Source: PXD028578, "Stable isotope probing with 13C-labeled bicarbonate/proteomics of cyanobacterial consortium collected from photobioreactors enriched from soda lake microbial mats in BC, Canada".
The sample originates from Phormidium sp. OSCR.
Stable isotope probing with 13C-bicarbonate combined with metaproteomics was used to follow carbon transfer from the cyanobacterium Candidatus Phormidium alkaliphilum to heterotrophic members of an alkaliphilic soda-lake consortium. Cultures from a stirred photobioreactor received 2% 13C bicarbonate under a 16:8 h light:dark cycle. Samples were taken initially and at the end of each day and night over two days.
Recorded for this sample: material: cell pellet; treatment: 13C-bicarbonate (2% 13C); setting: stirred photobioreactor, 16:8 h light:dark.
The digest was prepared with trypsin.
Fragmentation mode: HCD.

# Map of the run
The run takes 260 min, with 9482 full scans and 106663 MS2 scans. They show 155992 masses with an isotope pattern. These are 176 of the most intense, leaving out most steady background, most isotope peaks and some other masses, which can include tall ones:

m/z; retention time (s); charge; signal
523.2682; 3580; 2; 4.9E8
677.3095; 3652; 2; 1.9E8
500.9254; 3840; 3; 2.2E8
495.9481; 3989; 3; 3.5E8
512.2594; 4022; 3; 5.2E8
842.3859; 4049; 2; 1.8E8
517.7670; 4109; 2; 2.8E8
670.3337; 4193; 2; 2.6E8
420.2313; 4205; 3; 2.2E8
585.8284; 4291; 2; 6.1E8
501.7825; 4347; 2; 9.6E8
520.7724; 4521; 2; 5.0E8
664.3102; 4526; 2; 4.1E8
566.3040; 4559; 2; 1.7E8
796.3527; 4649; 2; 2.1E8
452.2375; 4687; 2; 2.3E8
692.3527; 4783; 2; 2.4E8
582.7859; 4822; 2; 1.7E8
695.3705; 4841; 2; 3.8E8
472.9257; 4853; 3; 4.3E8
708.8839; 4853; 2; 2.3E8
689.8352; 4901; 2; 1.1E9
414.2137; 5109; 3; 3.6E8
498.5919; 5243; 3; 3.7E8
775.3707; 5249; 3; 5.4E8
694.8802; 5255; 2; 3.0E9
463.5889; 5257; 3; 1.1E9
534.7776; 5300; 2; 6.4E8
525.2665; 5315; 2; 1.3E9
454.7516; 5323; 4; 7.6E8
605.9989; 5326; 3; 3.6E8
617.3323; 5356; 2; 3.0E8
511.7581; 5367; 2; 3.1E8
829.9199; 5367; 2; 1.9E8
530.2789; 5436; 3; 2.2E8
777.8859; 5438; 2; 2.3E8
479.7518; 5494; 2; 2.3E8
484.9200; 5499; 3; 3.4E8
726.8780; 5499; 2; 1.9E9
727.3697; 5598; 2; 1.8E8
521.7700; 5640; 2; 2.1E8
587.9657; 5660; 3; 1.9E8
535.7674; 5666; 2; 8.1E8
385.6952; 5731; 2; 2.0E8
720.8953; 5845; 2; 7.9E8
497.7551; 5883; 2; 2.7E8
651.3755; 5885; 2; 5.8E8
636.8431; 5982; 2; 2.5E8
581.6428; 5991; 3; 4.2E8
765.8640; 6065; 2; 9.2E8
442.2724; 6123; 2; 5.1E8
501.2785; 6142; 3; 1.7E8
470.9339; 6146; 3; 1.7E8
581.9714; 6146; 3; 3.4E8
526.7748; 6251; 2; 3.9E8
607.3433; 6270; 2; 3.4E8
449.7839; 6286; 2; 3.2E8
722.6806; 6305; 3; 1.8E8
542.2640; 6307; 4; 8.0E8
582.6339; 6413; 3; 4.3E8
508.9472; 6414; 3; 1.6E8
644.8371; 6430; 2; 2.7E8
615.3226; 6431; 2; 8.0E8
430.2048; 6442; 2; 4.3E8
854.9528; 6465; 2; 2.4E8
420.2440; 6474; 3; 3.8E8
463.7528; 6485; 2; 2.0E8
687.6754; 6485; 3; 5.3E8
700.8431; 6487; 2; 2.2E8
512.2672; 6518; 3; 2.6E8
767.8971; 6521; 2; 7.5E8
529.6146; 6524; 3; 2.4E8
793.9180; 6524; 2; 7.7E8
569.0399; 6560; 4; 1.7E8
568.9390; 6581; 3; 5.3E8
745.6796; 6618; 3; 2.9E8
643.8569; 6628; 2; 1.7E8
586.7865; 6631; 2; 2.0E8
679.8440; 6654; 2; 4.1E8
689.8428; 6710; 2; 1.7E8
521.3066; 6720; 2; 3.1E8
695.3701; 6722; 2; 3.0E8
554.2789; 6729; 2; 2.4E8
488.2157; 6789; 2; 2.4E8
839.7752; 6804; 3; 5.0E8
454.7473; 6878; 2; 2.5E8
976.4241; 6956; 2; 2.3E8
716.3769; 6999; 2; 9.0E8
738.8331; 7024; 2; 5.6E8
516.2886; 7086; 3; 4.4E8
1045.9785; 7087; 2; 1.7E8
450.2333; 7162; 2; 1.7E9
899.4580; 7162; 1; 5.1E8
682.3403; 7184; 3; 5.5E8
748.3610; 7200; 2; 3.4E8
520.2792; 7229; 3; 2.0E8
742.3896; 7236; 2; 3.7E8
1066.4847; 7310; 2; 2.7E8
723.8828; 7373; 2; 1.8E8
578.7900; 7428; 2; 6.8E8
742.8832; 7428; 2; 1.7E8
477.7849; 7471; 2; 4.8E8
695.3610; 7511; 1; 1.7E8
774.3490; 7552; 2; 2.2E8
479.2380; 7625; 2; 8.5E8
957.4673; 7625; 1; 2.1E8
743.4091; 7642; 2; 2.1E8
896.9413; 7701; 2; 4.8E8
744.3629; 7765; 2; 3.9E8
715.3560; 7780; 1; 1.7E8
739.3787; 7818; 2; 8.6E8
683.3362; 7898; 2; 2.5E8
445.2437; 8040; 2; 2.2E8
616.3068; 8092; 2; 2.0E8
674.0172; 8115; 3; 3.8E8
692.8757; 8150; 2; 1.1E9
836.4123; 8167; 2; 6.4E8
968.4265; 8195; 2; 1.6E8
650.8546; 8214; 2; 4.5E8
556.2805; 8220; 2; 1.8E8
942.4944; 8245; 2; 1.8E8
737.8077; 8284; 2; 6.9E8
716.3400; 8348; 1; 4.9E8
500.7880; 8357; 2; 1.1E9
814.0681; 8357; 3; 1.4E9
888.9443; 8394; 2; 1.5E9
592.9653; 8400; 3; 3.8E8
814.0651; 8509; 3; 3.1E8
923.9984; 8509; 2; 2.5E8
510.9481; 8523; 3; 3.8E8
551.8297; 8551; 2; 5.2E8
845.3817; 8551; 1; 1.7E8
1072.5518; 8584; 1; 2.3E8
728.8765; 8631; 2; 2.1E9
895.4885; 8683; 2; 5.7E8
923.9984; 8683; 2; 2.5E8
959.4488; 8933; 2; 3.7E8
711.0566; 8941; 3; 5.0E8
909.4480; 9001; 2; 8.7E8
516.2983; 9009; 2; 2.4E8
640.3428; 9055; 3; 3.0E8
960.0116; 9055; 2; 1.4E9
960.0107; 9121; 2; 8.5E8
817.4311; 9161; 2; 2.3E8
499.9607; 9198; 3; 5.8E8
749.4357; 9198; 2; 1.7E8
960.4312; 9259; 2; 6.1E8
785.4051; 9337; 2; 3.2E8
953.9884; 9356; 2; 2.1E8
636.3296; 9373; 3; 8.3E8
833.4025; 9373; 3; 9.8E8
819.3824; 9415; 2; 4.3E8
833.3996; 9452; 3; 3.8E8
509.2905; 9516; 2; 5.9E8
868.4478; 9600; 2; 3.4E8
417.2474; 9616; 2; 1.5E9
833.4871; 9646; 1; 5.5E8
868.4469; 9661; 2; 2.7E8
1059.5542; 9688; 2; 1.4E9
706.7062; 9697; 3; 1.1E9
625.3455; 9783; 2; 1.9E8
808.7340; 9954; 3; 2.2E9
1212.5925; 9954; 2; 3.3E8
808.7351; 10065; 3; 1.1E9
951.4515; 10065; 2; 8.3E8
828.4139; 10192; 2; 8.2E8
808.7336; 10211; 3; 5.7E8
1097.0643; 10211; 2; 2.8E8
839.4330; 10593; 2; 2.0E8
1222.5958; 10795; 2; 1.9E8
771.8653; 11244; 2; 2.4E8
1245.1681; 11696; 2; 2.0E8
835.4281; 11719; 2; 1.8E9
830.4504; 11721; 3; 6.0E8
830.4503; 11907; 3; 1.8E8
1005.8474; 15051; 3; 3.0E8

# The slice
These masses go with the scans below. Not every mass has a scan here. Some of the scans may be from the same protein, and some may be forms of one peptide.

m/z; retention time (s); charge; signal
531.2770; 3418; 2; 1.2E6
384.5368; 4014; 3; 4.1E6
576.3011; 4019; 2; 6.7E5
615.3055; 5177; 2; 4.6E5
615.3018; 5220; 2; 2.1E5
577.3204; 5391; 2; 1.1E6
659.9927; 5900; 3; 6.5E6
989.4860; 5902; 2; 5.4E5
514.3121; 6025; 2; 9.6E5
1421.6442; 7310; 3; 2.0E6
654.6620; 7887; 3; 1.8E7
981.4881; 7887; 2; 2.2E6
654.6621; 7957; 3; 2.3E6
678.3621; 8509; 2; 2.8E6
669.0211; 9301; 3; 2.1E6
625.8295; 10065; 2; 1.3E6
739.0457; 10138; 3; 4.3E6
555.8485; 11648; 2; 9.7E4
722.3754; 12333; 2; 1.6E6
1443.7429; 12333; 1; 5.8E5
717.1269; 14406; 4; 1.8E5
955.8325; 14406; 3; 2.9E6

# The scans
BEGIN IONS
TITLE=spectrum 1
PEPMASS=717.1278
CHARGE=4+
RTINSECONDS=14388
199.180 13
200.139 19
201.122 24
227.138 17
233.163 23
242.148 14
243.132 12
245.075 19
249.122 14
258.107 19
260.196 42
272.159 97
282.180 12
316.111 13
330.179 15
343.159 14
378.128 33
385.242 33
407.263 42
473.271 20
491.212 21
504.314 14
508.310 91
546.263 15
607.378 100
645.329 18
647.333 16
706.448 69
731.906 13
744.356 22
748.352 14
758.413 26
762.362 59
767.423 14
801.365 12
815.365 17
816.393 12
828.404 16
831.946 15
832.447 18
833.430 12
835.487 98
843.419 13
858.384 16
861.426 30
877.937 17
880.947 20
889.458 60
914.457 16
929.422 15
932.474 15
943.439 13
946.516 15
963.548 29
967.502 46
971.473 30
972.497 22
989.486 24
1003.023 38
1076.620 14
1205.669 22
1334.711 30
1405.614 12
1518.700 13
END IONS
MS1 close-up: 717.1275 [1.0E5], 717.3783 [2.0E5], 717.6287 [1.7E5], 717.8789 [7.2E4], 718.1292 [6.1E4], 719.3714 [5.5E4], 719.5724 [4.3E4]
Possible identities: no confident match

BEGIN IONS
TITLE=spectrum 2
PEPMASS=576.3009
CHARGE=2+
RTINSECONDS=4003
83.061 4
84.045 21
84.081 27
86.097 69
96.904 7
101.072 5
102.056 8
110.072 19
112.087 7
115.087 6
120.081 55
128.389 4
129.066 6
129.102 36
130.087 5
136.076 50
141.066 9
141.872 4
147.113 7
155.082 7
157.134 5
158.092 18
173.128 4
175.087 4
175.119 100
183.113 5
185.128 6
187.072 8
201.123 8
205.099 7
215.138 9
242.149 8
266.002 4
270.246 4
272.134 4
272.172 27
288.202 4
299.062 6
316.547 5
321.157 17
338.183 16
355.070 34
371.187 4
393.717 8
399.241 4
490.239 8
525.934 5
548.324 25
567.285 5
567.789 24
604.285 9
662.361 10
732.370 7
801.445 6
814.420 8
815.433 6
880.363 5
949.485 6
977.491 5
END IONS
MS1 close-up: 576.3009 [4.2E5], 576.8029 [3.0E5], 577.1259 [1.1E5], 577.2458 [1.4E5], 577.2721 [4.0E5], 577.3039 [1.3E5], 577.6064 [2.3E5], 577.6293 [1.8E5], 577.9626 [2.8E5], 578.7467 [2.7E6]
Possible identities:
1) FGERNPIYR (95%)
Annotation:
ion	m/z
imm E-18	84.045
imm L/I	86.097
imm E	102.056
imm R-17	112.087
imm F	120.081
imm Y	136.076
y1-17	158.092
y1	175.119
internal GE	187.072
b2	205.099
y2-17	321.157
y2	338.183
b4	490.239
y4	548.324
prec-17^2	567.789
b5	604.285
y5	662.361
y6-17	801.445
b7	814.420
a8	949.485
b8	977.491

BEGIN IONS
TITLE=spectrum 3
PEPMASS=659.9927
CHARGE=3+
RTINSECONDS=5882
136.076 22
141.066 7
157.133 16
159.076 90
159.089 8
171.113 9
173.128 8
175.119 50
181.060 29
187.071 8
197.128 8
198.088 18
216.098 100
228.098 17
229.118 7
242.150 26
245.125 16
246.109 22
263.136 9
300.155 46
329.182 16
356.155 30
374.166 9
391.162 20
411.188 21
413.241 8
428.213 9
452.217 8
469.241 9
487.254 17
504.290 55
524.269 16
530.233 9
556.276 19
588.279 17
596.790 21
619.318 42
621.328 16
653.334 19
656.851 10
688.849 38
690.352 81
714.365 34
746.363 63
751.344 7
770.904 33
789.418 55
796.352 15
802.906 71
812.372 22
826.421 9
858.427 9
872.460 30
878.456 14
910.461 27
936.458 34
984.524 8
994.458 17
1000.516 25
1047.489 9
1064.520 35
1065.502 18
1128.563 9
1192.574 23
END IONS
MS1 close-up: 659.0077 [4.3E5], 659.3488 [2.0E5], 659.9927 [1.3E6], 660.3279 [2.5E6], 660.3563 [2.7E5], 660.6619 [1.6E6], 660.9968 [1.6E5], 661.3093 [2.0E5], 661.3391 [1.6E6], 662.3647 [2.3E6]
Possible identities:
1) SASQLDALQQM[Oxidation]VADSNKR (99%)
Annotation:
ion	m/z
b2-18	141.066
b2	159.076
internal VA	171.113
y1	175.119
internal DA	187.071
internal SQ-18	198.088
internal SQ	216.098
b3-18	228.098
internal LD	229.118
internal QL	242.150
b3	246.109
internal LDA	300.155
internal SQL	329.182
b4-18	356.155
b4	374.166
internal LDAL	413.241
internal QLDA	428.213
b5-18	469.241
b5	487.254
y4	504.290
y10-17^2	588.279
y10^2	596.790
y5	619.318
y11^2	653.334
y12-64^2	656.851
y12^2	688.849
y6	690.352
y13-64^2	714.365
y13^2	746.363
y14-64^2	770.904
y7	789.418
y14^2	802.906
y15-17^2	858.427
y8-64	872.460
y16-64^2	878.456
y16^2	910.461
y8	936.458
y9-64	1000.516
y9-17	1047.489
y9	1064.520
y10	1192.574

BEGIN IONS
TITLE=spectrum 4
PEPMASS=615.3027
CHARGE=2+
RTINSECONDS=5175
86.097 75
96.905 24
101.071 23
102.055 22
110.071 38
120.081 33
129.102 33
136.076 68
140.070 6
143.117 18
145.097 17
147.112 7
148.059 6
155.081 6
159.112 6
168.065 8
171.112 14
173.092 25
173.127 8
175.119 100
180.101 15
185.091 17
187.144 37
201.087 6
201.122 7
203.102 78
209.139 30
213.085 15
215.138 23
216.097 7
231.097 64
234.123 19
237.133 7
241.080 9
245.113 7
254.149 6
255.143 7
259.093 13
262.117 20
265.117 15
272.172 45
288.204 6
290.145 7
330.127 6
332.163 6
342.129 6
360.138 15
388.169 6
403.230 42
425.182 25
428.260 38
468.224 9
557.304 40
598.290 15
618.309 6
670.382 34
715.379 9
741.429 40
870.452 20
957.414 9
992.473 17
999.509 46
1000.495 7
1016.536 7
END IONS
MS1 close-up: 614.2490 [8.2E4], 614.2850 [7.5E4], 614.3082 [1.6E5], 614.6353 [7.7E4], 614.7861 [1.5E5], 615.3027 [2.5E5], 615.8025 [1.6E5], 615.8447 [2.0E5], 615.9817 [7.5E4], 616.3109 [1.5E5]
Possible identities:
1) TEEEALEGVPR (99%)
From: Anti-sigma factor antagonist (Osc7112_2171, K9VFC2, Phormidium nigroviride)
Annotation:
ion	m/z
imm L/I	86.097
imm E	102.055
internal EA-28	173.092
y1	175.119
internal EA	201.087
a2	203.102
b2-18	213.085
b2	231.097
internal EE-18	241.080
internal GVP	254.149
y2-17	255.143
internal EE	259.093
y2	272.172
internal EEA	330.127
b3-18	342.129
b3	360.138
y4	428.260
y5	557.304
y6	670.382
y7	741.429
y8	870.452
y9	999.509

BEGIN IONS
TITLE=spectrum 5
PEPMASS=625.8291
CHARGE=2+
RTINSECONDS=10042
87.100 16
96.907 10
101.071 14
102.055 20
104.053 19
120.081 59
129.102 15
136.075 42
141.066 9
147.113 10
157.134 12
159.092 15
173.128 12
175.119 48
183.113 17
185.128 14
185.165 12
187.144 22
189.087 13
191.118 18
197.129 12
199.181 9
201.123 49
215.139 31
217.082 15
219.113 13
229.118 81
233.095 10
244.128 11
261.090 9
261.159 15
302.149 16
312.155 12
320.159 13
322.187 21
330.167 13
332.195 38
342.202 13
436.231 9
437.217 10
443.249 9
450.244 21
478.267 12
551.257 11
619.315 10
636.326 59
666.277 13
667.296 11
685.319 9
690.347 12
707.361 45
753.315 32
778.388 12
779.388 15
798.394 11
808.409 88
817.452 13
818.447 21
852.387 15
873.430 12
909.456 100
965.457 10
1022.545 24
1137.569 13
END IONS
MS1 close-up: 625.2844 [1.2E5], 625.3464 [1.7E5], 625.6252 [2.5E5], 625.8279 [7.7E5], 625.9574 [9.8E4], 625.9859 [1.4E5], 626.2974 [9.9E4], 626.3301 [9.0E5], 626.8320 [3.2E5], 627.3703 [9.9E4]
Possible identities:
1) LDITTAWQFR (99%)
From: Anti-sigma factor antagonist (Osc7112_2171, K9VFC2, Phormidium nigroviride)
Annotation:
ion	m/z
imm Q	101.071
imm F	120.081
imm W	159.092
y1	175.119
internal IT-28	187.144
internal IT-18	197.129
a2	201.123
internal IT	215.139
b2	229.118
internal DIT-18	312.155
y2	322.187
internal DIT	330.167
b3	342.202
b4	443.249
y3	450.244
y4	636.326
y5	707.361
y6	808.409
y7	909.456
y8	1022.545
y9	1137.569

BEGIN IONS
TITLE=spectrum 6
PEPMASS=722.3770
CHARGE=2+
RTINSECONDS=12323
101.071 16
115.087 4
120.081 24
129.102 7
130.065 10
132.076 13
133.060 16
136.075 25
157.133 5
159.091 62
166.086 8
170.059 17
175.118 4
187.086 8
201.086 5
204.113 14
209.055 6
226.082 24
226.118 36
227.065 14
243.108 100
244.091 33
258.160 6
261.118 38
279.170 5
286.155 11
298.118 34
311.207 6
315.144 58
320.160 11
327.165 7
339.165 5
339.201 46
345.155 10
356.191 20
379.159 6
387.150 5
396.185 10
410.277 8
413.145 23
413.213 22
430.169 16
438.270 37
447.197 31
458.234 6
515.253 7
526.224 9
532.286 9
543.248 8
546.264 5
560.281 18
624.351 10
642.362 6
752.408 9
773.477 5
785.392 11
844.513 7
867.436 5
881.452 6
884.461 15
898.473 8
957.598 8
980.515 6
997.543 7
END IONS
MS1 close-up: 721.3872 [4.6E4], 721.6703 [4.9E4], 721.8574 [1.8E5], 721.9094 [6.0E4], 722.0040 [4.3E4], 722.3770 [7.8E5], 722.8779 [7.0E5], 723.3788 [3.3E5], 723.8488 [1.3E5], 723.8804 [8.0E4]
Possible identities:
1) NQLGFPQIVWQN (90%)
Annotation:
ion	m/z
imm Q	101.071
imm F	120.081
y1	133.060
imm W	159.091
b2-17	226.082
internal PQ	226.118
b2	243.108
y2-17	244.091
internal VW-28	258.160
y2	261.118
internal VW	286.155
internal WQ	315.144
b3-17	339.165
internal PQI	339.201
b3	356.191
b4-17	396.185
b4	413.213
y3-17	430.169
internal PQIV	438.270
y3	447.197
a5	532.286
y4	546.264
b5	560.281
internal PQIVW	624.351
internal PQIVWQ	752.408
b7	785.392
y7-17	867.436
b8-17	881.452
y7	884.461
b8	898.473
b9-17	980.515
b9	997.543

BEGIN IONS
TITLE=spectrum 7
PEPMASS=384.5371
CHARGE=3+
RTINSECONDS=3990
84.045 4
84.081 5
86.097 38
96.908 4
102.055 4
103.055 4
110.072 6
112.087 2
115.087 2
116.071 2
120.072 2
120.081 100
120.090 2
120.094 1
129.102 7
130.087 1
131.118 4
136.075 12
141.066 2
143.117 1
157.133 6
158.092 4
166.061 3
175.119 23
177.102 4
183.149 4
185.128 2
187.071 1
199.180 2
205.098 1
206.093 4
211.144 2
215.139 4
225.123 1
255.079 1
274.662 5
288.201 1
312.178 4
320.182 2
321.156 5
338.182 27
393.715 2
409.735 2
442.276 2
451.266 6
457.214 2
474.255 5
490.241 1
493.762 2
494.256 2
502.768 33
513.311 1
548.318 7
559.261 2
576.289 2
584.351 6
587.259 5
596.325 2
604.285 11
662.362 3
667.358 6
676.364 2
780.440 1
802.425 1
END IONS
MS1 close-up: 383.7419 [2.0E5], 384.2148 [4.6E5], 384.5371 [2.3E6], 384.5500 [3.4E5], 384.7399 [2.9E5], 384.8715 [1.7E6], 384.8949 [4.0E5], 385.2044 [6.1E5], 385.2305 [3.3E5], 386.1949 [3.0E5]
The same neutral mass as scan 2, at another charge and at about the same time. Recurring here: scan 2's b2, b4, b5, y1, y2, y4 and y5.
Possible identities:
1) FGERNPIYR (99%)
Annotation:
ion	m/z
imm E-18	84.045
imm L/I	86.097
imm E	102.055
imm R-17	112.087
imm F	120.081
imm Y	136.075
y1-17	158.092
y1	175.119
a2	177.102
internal PI-28	183.149
internal GE	187.071
b2	205.098
internal PI	211.144
y4^2	274.662
y2-17	321.156
y2	338.182
y6^2	409.735
y3	451.266
internal GERN	457.214
y7^2	474.255
b4	490.241
y8-18^2	493.762
y8-17^2	494.256
y8^2	502.768
y4	548.318
a5	576.289
b5-17	587.259
b5	604.285
y5	662.362

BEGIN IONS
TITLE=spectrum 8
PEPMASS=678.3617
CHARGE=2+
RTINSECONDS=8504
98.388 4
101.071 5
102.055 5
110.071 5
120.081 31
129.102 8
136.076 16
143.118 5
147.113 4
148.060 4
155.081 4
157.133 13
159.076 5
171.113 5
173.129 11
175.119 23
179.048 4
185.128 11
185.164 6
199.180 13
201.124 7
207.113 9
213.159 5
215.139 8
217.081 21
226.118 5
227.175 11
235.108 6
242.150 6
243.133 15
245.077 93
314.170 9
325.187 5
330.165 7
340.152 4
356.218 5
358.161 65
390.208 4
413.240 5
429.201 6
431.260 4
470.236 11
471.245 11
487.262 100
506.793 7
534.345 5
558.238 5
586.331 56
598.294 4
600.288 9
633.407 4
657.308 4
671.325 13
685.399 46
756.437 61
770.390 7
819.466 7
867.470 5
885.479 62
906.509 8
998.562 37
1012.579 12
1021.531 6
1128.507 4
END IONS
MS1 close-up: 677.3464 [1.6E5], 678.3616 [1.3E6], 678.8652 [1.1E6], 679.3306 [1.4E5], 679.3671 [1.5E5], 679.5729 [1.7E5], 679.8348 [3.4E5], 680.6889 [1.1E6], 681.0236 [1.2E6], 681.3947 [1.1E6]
Possible identities: none found

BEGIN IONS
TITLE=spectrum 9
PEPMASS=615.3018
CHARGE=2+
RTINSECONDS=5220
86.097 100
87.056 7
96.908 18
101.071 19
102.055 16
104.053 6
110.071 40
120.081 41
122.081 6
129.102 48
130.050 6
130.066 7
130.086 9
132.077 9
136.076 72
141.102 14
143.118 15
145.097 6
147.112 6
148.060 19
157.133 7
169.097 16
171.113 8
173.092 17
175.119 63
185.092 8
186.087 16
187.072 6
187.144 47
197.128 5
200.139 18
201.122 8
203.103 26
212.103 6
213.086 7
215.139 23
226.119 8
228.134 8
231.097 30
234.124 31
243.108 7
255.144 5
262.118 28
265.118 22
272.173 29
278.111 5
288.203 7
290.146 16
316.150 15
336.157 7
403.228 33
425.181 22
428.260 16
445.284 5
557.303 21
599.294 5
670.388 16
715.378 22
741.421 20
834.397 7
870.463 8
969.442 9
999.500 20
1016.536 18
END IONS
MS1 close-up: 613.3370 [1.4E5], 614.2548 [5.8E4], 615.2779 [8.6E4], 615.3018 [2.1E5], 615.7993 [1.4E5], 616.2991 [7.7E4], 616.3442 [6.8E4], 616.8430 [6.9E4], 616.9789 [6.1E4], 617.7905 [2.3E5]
The same precursor as scan 4. The peaks in common include that scan's y1, y2, y4, y5, y6, y7, y8 and y9.
Possible identities:
1) TEEEALEGVPR (99%)
From: Anti-sigma factor antagonist (Osc7112_2171, K9VFC2, Phormidium nigroviride)
Annotation:
ion	m/z
imm L/I	86.097
imm E	102.055
y1	175.119
a2	203.103
b2-18	213.086
b2	231.097
y2-17	255.144
y2	272.173
y4	428.260
y5	557.303
y6	670.388
y7	741.421
y8	870.463
y9	999.500

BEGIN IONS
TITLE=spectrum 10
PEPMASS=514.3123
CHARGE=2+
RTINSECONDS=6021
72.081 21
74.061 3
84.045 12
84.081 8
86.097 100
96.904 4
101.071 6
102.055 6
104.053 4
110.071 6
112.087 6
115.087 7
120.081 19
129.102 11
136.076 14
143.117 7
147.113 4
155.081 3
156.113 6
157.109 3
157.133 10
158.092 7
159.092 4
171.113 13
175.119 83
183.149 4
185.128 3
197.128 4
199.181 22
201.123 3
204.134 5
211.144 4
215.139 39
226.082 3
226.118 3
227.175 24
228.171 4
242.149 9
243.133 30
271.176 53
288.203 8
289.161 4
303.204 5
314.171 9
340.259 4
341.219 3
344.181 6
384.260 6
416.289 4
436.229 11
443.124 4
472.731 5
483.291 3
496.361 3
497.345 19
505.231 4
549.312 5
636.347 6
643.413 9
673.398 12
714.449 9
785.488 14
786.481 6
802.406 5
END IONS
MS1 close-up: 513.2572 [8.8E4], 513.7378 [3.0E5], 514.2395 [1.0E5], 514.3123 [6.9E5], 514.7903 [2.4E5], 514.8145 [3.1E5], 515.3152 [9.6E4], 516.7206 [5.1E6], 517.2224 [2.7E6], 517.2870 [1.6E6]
Possible identities:
1) LEAAGAVLVGK (99%)
Annotation:
ion	m/z
imm V	72.081
imm E-18	84.045
imm K-17	84.081
imm L/I	86.097
imm E	102.055
y1-18	129.102
y1	147.113
y2	204.134
a2	215.139
b2	243.133
y3	303.204
b3	314.171
internal GAVL	341.219
y4	416.289
y7	643.413
y8	714.449
y9	785.488

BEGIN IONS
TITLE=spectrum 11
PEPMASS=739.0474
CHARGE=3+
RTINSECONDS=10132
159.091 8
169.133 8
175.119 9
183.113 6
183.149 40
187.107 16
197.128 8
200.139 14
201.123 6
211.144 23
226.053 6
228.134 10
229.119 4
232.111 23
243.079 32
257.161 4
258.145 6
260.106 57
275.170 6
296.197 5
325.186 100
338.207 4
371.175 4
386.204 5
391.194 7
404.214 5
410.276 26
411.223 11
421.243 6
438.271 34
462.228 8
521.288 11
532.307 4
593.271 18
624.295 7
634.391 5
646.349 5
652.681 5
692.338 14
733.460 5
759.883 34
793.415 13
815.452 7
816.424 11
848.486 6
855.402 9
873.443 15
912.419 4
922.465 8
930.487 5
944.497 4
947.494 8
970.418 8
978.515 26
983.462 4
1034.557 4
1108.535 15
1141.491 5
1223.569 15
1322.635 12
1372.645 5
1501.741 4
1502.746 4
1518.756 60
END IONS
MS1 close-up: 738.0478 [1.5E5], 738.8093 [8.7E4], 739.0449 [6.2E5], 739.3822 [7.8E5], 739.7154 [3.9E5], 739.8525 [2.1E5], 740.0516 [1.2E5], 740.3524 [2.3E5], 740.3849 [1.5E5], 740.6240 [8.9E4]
Possible identities:
1) VC[Carbamidomethyl]PINLPVVDWEFNKEQK (99%)
Annotation:
ion	m/z
imm W	159.091
a2	232.111
y2-18	257.161
y2-17	258.145
b2	260.106
y2	275.170
internal PVV	296.197
internal PIN	325.186
internal C[Carbamidomethyl]PI	371.175
y3-18	386.204
y3	404.214
internal PVVD	411.223
internal PINL	438.271
y4	532.307
internal PINLPV	634.391
y5	646.349
y16^3	652.681
y12^2	759.883
y6	793.415
y13^2	816.424
y14^2	873.443
y7	922.465
y16^2	978.515
y8	1108.535
y9	1223.569
y10	1322.635
y12-17	1501.741
y12-17 isotope	1502.746
y12	1518.756

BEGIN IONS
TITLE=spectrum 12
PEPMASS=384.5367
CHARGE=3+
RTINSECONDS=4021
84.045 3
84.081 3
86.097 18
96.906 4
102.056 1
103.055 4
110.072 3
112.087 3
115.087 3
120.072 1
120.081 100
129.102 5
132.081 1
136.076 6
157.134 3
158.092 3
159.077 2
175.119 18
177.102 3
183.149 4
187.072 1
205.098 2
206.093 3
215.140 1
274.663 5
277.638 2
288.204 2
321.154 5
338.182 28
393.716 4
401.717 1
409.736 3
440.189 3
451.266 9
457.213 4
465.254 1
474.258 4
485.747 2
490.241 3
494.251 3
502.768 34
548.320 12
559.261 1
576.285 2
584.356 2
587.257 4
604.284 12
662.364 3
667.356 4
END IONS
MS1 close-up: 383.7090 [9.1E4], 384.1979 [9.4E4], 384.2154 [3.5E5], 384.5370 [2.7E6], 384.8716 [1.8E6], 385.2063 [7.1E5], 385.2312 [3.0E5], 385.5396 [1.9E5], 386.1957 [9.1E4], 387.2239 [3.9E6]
The same neutral mass as scan 2, in a different charge state and at about the same time. The peaks in common include scan 2's b2, b4, b5, y1, y2, y4 and y5.
Possible identities:
1) FGERNPIYR (99%)
Annotation:
ion	m/z
imm E-18	84.045
imm L/I	86.097
imm E	102.056
imm R-17	112.087
imm F	120.081
imm Y	136.076
y1-17	158.092
internal GE-28	159.077
y1	175.119
a2	177.102
internal GE	187.072
b2	205.098
y4^2	274.663
y2-17	321.154
y2	338.182
y6^2	409.736
y3	451.266
internal GERN	457.213
y7-18^2	465.254
y7^2	474.258
b4	490.241
y8-17^2	494.251
y8^2	502.768
y4	548.320
b5-17	587.257
b5	604.284
y5	662.364

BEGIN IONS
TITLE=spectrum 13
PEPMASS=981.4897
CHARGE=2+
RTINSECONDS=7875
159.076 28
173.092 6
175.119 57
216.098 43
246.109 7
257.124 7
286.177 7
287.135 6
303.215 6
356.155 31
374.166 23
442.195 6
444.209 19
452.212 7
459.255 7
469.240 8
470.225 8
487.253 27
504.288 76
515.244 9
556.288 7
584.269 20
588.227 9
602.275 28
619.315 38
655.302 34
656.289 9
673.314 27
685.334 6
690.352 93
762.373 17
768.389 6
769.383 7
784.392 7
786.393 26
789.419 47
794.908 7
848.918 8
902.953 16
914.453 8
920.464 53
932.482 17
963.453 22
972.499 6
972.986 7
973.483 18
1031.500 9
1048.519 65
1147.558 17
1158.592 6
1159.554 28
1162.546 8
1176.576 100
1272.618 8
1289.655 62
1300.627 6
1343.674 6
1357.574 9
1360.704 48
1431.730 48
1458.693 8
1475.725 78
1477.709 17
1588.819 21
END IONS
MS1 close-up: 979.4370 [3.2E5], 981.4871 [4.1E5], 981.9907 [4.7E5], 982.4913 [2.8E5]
Against scan 3, this peptide measures about 15.99 Da lighter. Shared peaks include that scan's b3, b4, b5, y1, y4, y5, y6 and y7. Moved by the same mass, divided by the ion's charge: scan 3's y8 to 920.464, y9 to 1048.519, y10 to 1176.576, y14^2 to 794.908.
Possible identities:
1) SASQLDALQQMVADSNKR (99%)
Annotation:
ion	m/z
b2	159.076
y1	175.119
internal SQ	216.098
b3	246.109
internal QQ	257.124
internal ASQ	287.135
y2	303.215
b4-18	356.155
b4	374.166
internal SQLD	444.209
a5	459.255
b5-18	469.240
b5-17	470.225
b5	487.253
y4	504.288
b6-18	584.269
b6	602.275
y5	619.315
b7-18	655.302
b7-17	656.289
b7	673.314
y6	690.352
b8-18	768.389
b8-17	769.383
b8	786.393
y7	789.419
y14^2	794.908
b9	914.453
y8	920.464
prec-18^2	972.499
prec-17^2	972.986
y9-17	1031.500
y9	1048.519
y10-17	1159.554
y10	1176.576
b12	1272.618
y11	1289.655
b13	1343.674
y12	1360.704
b14	1458.693
y13	1475.725
y14	1588.819

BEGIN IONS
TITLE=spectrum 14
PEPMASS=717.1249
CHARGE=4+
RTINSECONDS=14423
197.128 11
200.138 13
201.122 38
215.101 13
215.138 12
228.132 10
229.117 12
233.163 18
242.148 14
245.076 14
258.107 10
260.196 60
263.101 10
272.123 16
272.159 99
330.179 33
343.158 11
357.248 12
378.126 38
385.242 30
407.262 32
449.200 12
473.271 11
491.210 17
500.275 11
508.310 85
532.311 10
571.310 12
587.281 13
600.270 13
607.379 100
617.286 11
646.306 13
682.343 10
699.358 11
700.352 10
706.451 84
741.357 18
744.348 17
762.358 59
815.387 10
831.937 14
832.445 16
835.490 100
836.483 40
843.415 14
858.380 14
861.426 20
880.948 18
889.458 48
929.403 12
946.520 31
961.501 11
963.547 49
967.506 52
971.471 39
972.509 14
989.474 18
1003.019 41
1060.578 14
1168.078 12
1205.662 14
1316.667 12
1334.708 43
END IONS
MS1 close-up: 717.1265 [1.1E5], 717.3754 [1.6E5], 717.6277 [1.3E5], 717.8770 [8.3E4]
Possible identities: unknown

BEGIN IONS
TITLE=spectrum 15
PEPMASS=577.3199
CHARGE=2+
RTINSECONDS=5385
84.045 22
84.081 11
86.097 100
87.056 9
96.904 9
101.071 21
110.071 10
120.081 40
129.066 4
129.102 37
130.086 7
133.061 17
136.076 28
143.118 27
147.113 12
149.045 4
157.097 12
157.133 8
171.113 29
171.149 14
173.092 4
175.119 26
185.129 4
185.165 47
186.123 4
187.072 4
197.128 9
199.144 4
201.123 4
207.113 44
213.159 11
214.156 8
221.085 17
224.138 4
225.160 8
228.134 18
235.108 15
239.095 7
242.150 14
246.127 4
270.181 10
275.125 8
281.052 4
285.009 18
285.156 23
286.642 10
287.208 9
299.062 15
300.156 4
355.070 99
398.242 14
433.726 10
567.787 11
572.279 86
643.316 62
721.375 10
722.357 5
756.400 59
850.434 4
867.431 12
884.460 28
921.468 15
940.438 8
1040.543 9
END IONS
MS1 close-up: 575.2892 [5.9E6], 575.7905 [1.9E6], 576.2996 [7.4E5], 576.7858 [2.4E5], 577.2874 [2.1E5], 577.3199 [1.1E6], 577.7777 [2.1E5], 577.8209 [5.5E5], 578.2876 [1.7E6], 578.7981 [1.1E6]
Possible identities:
1) IGVQLAPNGER (99%)
Annotation:
ion	m/z
imm E-18	84.045
imm L/I	86.097
imm N	87.056
imm Q	101.071
a2	143.118
b2	171.113
y1	175.119
b3	270.181
internal GVQ	285.156
y5^2	286.642
b4	398.242
y8-18^2	433.726
y5	572.279
y6	643.316
y7	756.400
y8-17	867.431
y8	884.460
y10	1040.543

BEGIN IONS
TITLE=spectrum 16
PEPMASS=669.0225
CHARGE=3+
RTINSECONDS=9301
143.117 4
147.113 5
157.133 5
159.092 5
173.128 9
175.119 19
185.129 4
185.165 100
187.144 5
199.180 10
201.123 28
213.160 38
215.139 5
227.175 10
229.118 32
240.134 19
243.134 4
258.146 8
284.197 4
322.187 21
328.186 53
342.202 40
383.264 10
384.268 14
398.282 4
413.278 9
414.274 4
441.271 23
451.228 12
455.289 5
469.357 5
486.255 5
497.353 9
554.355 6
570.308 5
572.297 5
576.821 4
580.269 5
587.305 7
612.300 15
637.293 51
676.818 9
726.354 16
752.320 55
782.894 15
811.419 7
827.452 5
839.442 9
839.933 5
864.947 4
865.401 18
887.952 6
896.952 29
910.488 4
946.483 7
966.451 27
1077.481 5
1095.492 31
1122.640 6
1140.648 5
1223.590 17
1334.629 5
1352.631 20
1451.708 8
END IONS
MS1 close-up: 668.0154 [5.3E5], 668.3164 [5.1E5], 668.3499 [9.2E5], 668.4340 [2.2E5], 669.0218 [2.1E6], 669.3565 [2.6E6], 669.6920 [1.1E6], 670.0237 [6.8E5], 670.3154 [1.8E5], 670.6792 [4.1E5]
Possible identities:
1) LVDLLVEKETIDGEEFR (99%)
Annotation:
ion	m/z
y1	175.119
a2	185.165
internal TI-28	187.144
internal LL-28	199.180
internal DL-28	201.123
b2	213.160
internal TI	215.139
internal LL	227.175
internal DL	229.118
internal EK-18	240.134
internal EK	258.146
y2	322.187
b3	328.186
internal DLL	342.202
a4	413.278
b4	441.271
y3	451.228
internal LLVE	455.289
internal VEKE	486.255
b5	554.355
y4	580.269
y10^2	612.300
y5	637.293
y11^2	676.818
y12^2	726.354
y6	752.320
y13^2	782.894
y14^2	839.442
y7	865.401
y15-18^2	887.952
y15^2	896.952
y16^2	946.483
y8	966.451
y9-18	1077.481
y9	1095.492
b10-18	1122.640
b10	1140.648
y10	1223.590
y11-18	1334.629
y11	1352.631
y12	1451.708

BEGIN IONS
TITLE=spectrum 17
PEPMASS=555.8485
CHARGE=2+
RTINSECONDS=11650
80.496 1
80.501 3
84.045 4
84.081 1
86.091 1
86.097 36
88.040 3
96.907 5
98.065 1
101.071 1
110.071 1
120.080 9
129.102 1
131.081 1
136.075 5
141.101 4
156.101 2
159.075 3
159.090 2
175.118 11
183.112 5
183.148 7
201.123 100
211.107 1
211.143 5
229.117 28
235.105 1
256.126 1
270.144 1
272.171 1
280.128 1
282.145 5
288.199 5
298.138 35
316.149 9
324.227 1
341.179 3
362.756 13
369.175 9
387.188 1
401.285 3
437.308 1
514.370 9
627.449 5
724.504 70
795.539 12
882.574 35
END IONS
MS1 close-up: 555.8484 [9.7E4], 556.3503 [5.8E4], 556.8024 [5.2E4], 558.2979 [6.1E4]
Possible identities:
1) DLSAPILLLR (99%)
Annotation:
ion	m/z
imm L/I	86.097
a1	88.040
internal SA-28	131.081
internal SA	159.075
y1	175.118
internal PI-28	183.148
a2	201.123
b2-18	211.107
internal PI	211.143
b2	229.117
internal SAP	256.126
y2	288.199
b3-18	298.138
b3	316.149
internal PIL	324.227
y6^2	362.756
b4-18	369.175
b4	387.188
y3	401.285
internal PILL	437.308
y4	514.370
y5	627.449
y6	724.504
y7	795.539
y8	882.574

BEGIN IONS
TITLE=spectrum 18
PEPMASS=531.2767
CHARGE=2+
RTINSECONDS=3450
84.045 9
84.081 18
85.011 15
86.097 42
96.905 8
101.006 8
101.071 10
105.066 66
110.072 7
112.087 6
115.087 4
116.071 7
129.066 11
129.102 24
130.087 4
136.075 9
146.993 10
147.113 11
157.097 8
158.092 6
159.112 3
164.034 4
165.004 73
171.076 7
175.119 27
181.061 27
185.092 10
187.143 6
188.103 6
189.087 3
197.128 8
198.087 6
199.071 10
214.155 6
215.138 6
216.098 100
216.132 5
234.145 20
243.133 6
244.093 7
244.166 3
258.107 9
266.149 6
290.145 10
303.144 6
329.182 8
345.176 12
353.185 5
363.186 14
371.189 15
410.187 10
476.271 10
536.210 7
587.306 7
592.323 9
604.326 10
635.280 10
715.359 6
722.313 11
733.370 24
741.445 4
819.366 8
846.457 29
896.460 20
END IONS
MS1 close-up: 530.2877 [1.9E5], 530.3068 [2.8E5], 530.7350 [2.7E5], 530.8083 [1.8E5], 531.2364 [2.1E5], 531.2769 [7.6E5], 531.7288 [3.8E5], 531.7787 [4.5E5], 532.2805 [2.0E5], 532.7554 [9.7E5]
Possible identities:
1) SQIEQIESK (99%)
Annotation:
ion	m/z
imm E-18	84.045
imm K-17	84.081
imm L/I	86.097
imm Q	101.071
y1-18	129.102
y1-17	130.087
y1	147.113
a2	188.103
b2-18	198.087
b2-17	199.071
b2	216.098
y2-18	216.132
y2	234.145
b3	329.182
y3-18	345.176
internal QIE-18	353.185
y3	363.186
internal QIE	371.189
y4	476.271
y5-17	587.306
y5	604.326
y6-18	715.359
y6	733.370
y7	846.457

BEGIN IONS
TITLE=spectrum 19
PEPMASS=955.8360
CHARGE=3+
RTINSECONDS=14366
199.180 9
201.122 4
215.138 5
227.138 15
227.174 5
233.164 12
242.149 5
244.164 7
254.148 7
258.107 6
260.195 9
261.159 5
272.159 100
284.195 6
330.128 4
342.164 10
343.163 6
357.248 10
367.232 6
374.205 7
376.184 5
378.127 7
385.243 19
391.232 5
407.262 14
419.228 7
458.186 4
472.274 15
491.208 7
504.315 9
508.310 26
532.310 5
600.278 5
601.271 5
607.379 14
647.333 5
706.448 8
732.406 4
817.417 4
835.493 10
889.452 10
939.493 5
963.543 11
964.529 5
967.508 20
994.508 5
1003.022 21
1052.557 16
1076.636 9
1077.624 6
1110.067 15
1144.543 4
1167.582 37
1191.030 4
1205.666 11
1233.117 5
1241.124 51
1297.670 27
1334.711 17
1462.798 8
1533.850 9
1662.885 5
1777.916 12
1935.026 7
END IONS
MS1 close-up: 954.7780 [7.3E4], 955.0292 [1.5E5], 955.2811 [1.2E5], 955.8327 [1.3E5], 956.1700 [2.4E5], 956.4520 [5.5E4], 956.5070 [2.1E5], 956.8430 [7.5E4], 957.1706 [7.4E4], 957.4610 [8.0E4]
Possible identities: not identified

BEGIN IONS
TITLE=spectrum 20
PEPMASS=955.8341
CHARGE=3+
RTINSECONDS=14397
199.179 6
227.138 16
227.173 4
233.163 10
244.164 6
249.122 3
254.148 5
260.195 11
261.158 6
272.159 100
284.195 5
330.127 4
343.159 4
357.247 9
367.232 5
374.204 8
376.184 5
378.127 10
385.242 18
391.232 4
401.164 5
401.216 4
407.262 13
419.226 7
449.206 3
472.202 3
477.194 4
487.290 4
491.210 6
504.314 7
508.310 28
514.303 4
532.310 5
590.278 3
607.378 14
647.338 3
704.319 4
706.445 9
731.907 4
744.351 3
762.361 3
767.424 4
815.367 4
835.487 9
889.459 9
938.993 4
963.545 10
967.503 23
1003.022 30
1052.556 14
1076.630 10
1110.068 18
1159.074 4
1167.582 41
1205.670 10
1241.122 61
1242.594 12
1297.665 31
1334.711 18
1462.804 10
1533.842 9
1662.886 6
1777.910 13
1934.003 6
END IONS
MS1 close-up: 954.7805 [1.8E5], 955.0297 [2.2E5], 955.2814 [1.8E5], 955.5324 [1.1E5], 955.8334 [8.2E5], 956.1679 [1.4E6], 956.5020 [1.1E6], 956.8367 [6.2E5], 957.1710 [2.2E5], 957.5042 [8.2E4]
Possible identities: no peptide assigned

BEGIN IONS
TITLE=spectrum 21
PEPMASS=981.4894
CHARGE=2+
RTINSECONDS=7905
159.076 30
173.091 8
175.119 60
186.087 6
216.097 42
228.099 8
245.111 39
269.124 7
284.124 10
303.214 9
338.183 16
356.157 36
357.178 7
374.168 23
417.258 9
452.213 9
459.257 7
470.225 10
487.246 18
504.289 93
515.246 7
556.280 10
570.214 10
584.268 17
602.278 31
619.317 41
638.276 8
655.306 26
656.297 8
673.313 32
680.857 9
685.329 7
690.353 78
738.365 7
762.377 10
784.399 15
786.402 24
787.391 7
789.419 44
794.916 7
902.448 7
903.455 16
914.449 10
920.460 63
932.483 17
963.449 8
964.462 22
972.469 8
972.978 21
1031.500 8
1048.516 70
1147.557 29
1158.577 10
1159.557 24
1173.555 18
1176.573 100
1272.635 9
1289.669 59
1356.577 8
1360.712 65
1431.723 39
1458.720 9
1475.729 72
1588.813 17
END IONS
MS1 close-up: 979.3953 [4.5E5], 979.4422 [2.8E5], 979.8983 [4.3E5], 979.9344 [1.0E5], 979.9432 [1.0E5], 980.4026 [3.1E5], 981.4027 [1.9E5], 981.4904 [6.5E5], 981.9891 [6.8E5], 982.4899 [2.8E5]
The same precursor as scan 13. The peaks in common include that scan's y8, y9, y10, y11, y12, y13, y14 and y14^2.
Possible identities:
1) SASQLDALQQMVADSNKR (99%)
Annotation:
ion	m/z
b2	159.076
y1	175.119
internal SQ	216.097
b3-18	228.099
y2	303.214
b4-18	356.157
internal QLD	357.178
b4	374.168
y3	417.258
a5	459.257
b5-17	470.225
b5	487.246
y4	504.289
b6-18	584.268
b6	602.278
y5	619.317
b7-18	655.306
b7-17	656.297
b7	673.313
y12^2	680.857
y6	690.353
y13^2	738.365
b8	786.402
y7	789.419
y14^2	794.916
y16^2	902.448
b9	914.449
y8	920.460
prec-18^2	972.469
prec-17^2	972.978
y9-17	1031.500
y9	1048.516
y10-18	1158.577
y10-17	1159.557
b11	1173.555
y10	1176.573
b12	1272.635
y11	1289.669
y12	1360.712
y13-17	1458.720
y13	1475.729
y14	1588.813

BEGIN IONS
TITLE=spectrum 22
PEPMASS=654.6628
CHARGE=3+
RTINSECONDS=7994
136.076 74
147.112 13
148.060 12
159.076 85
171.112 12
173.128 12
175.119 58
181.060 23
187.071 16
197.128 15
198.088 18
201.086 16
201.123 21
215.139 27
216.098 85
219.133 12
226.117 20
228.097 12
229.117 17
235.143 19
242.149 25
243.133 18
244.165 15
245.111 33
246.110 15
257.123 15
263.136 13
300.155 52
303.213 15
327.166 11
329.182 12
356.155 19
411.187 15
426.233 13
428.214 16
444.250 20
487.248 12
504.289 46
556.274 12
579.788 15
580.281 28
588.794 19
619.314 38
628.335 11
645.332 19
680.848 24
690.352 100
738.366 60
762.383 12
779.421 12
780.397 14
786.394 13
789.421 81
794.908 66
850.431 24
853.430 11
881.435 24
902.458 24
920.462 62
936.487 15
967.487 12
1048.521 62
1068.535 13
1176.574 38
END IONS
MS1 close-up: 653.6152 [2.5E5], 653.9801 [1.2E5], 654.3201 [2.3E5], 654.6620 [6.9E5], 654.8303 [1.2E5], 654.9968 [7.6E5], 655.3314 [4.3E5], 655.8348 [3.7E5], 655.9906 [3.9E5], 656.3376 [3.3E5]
The same neutral mass as scan 13, at another charge, but 2 min later. Recurring here: that scan's y4, y5, y6, y7, y8, y9, y10 and y14^2.
Possible identities:
1) SASQLDALQQMVADSNKR (99%)
Annotation:
ion	m/z
b2	159.076
internal VA	171.112
y1	175.119
internal DA	187.071
internal SQ-18	198.088
internal LD-28	201.123
internal SQ	216.098
b3-18	228.097
internal LD	229.117
internal QL	242.149
b3	246.110
internal QQ	257.123
internal LDA	300.155
y2	303.213
internal SQL	329.182
b4-18	356.155
internal QLDA	428.214
b5	487.248
y4	504.289
y10-18^2	579.788
y10-17^2	580.281
y10^2	588.794
y5	619.314
y11^2	645.332
y12^2	680.848
y6	690.352
y13^2	738.366
b8	786.394
y7	789.421
y14^2	794.908
y15-17^2	850.431
y16^2	902.458
y8	920.462
y9	1048.521
y10	1176.574

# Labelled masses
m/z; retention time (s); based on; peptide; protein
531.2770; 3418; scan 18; SQIEQIESK; -
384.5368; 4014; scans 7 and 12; FGERNPIYR; -
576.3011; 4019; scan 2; FGERNPIYR; -
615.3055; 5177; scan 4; TEEEALEGVPR; Anti-sigma factor antagonist (K9VFC2)
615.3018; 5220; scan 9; TEEEALEGVPR; Anti-sigma factor antagonist (K9VFC2)
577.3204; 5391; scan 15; IGVQLAPNGER; -
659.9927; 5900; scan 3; SASQLDALQQM[Oxidation]VADSNKR; -
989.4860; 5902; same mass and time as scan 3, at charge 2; SASQLDALQQM[Oxidation]VADSNKR; -
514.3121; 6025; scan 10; LEAAGAVLVGK; -
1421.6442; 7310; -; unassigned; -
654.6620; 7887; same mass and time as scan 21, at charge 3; SASQLDALQQMVADSNKR; -
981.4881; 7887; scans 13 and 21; SASQLDALQQMVADSNKR; -
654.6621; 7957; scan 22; SASQLDALQQMVADSNKR; -
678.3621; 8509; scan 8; unassigned; -
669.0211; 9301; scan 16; LVDLLVEKETIDGEEFR; -
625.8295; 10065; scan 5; LDITTAWQFR; Anti-sigma factor antagonist (K9VFC2)
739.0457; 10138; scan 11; VC[Carbamidomethyl]PINLPVVDWEFNKEQK; -
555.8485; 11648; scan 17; DLSAPILLLR; -
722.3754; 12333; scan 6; NQLGFPQIVWQN; -
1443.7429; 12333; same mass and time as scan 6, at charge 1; NQLGFPQIVWQN; -
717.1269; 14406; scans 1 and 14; unassigned; -
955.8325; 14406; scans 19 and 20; unassigned; -

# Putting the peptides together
- Scans 4, 5 and 9: 2 peptides of Anti-sigma factor antagonist (Osc7112_2171, K9VFC2, Phormidium nigroviride). These scans cover residues 26-35 and 108-118 of its 120 residues.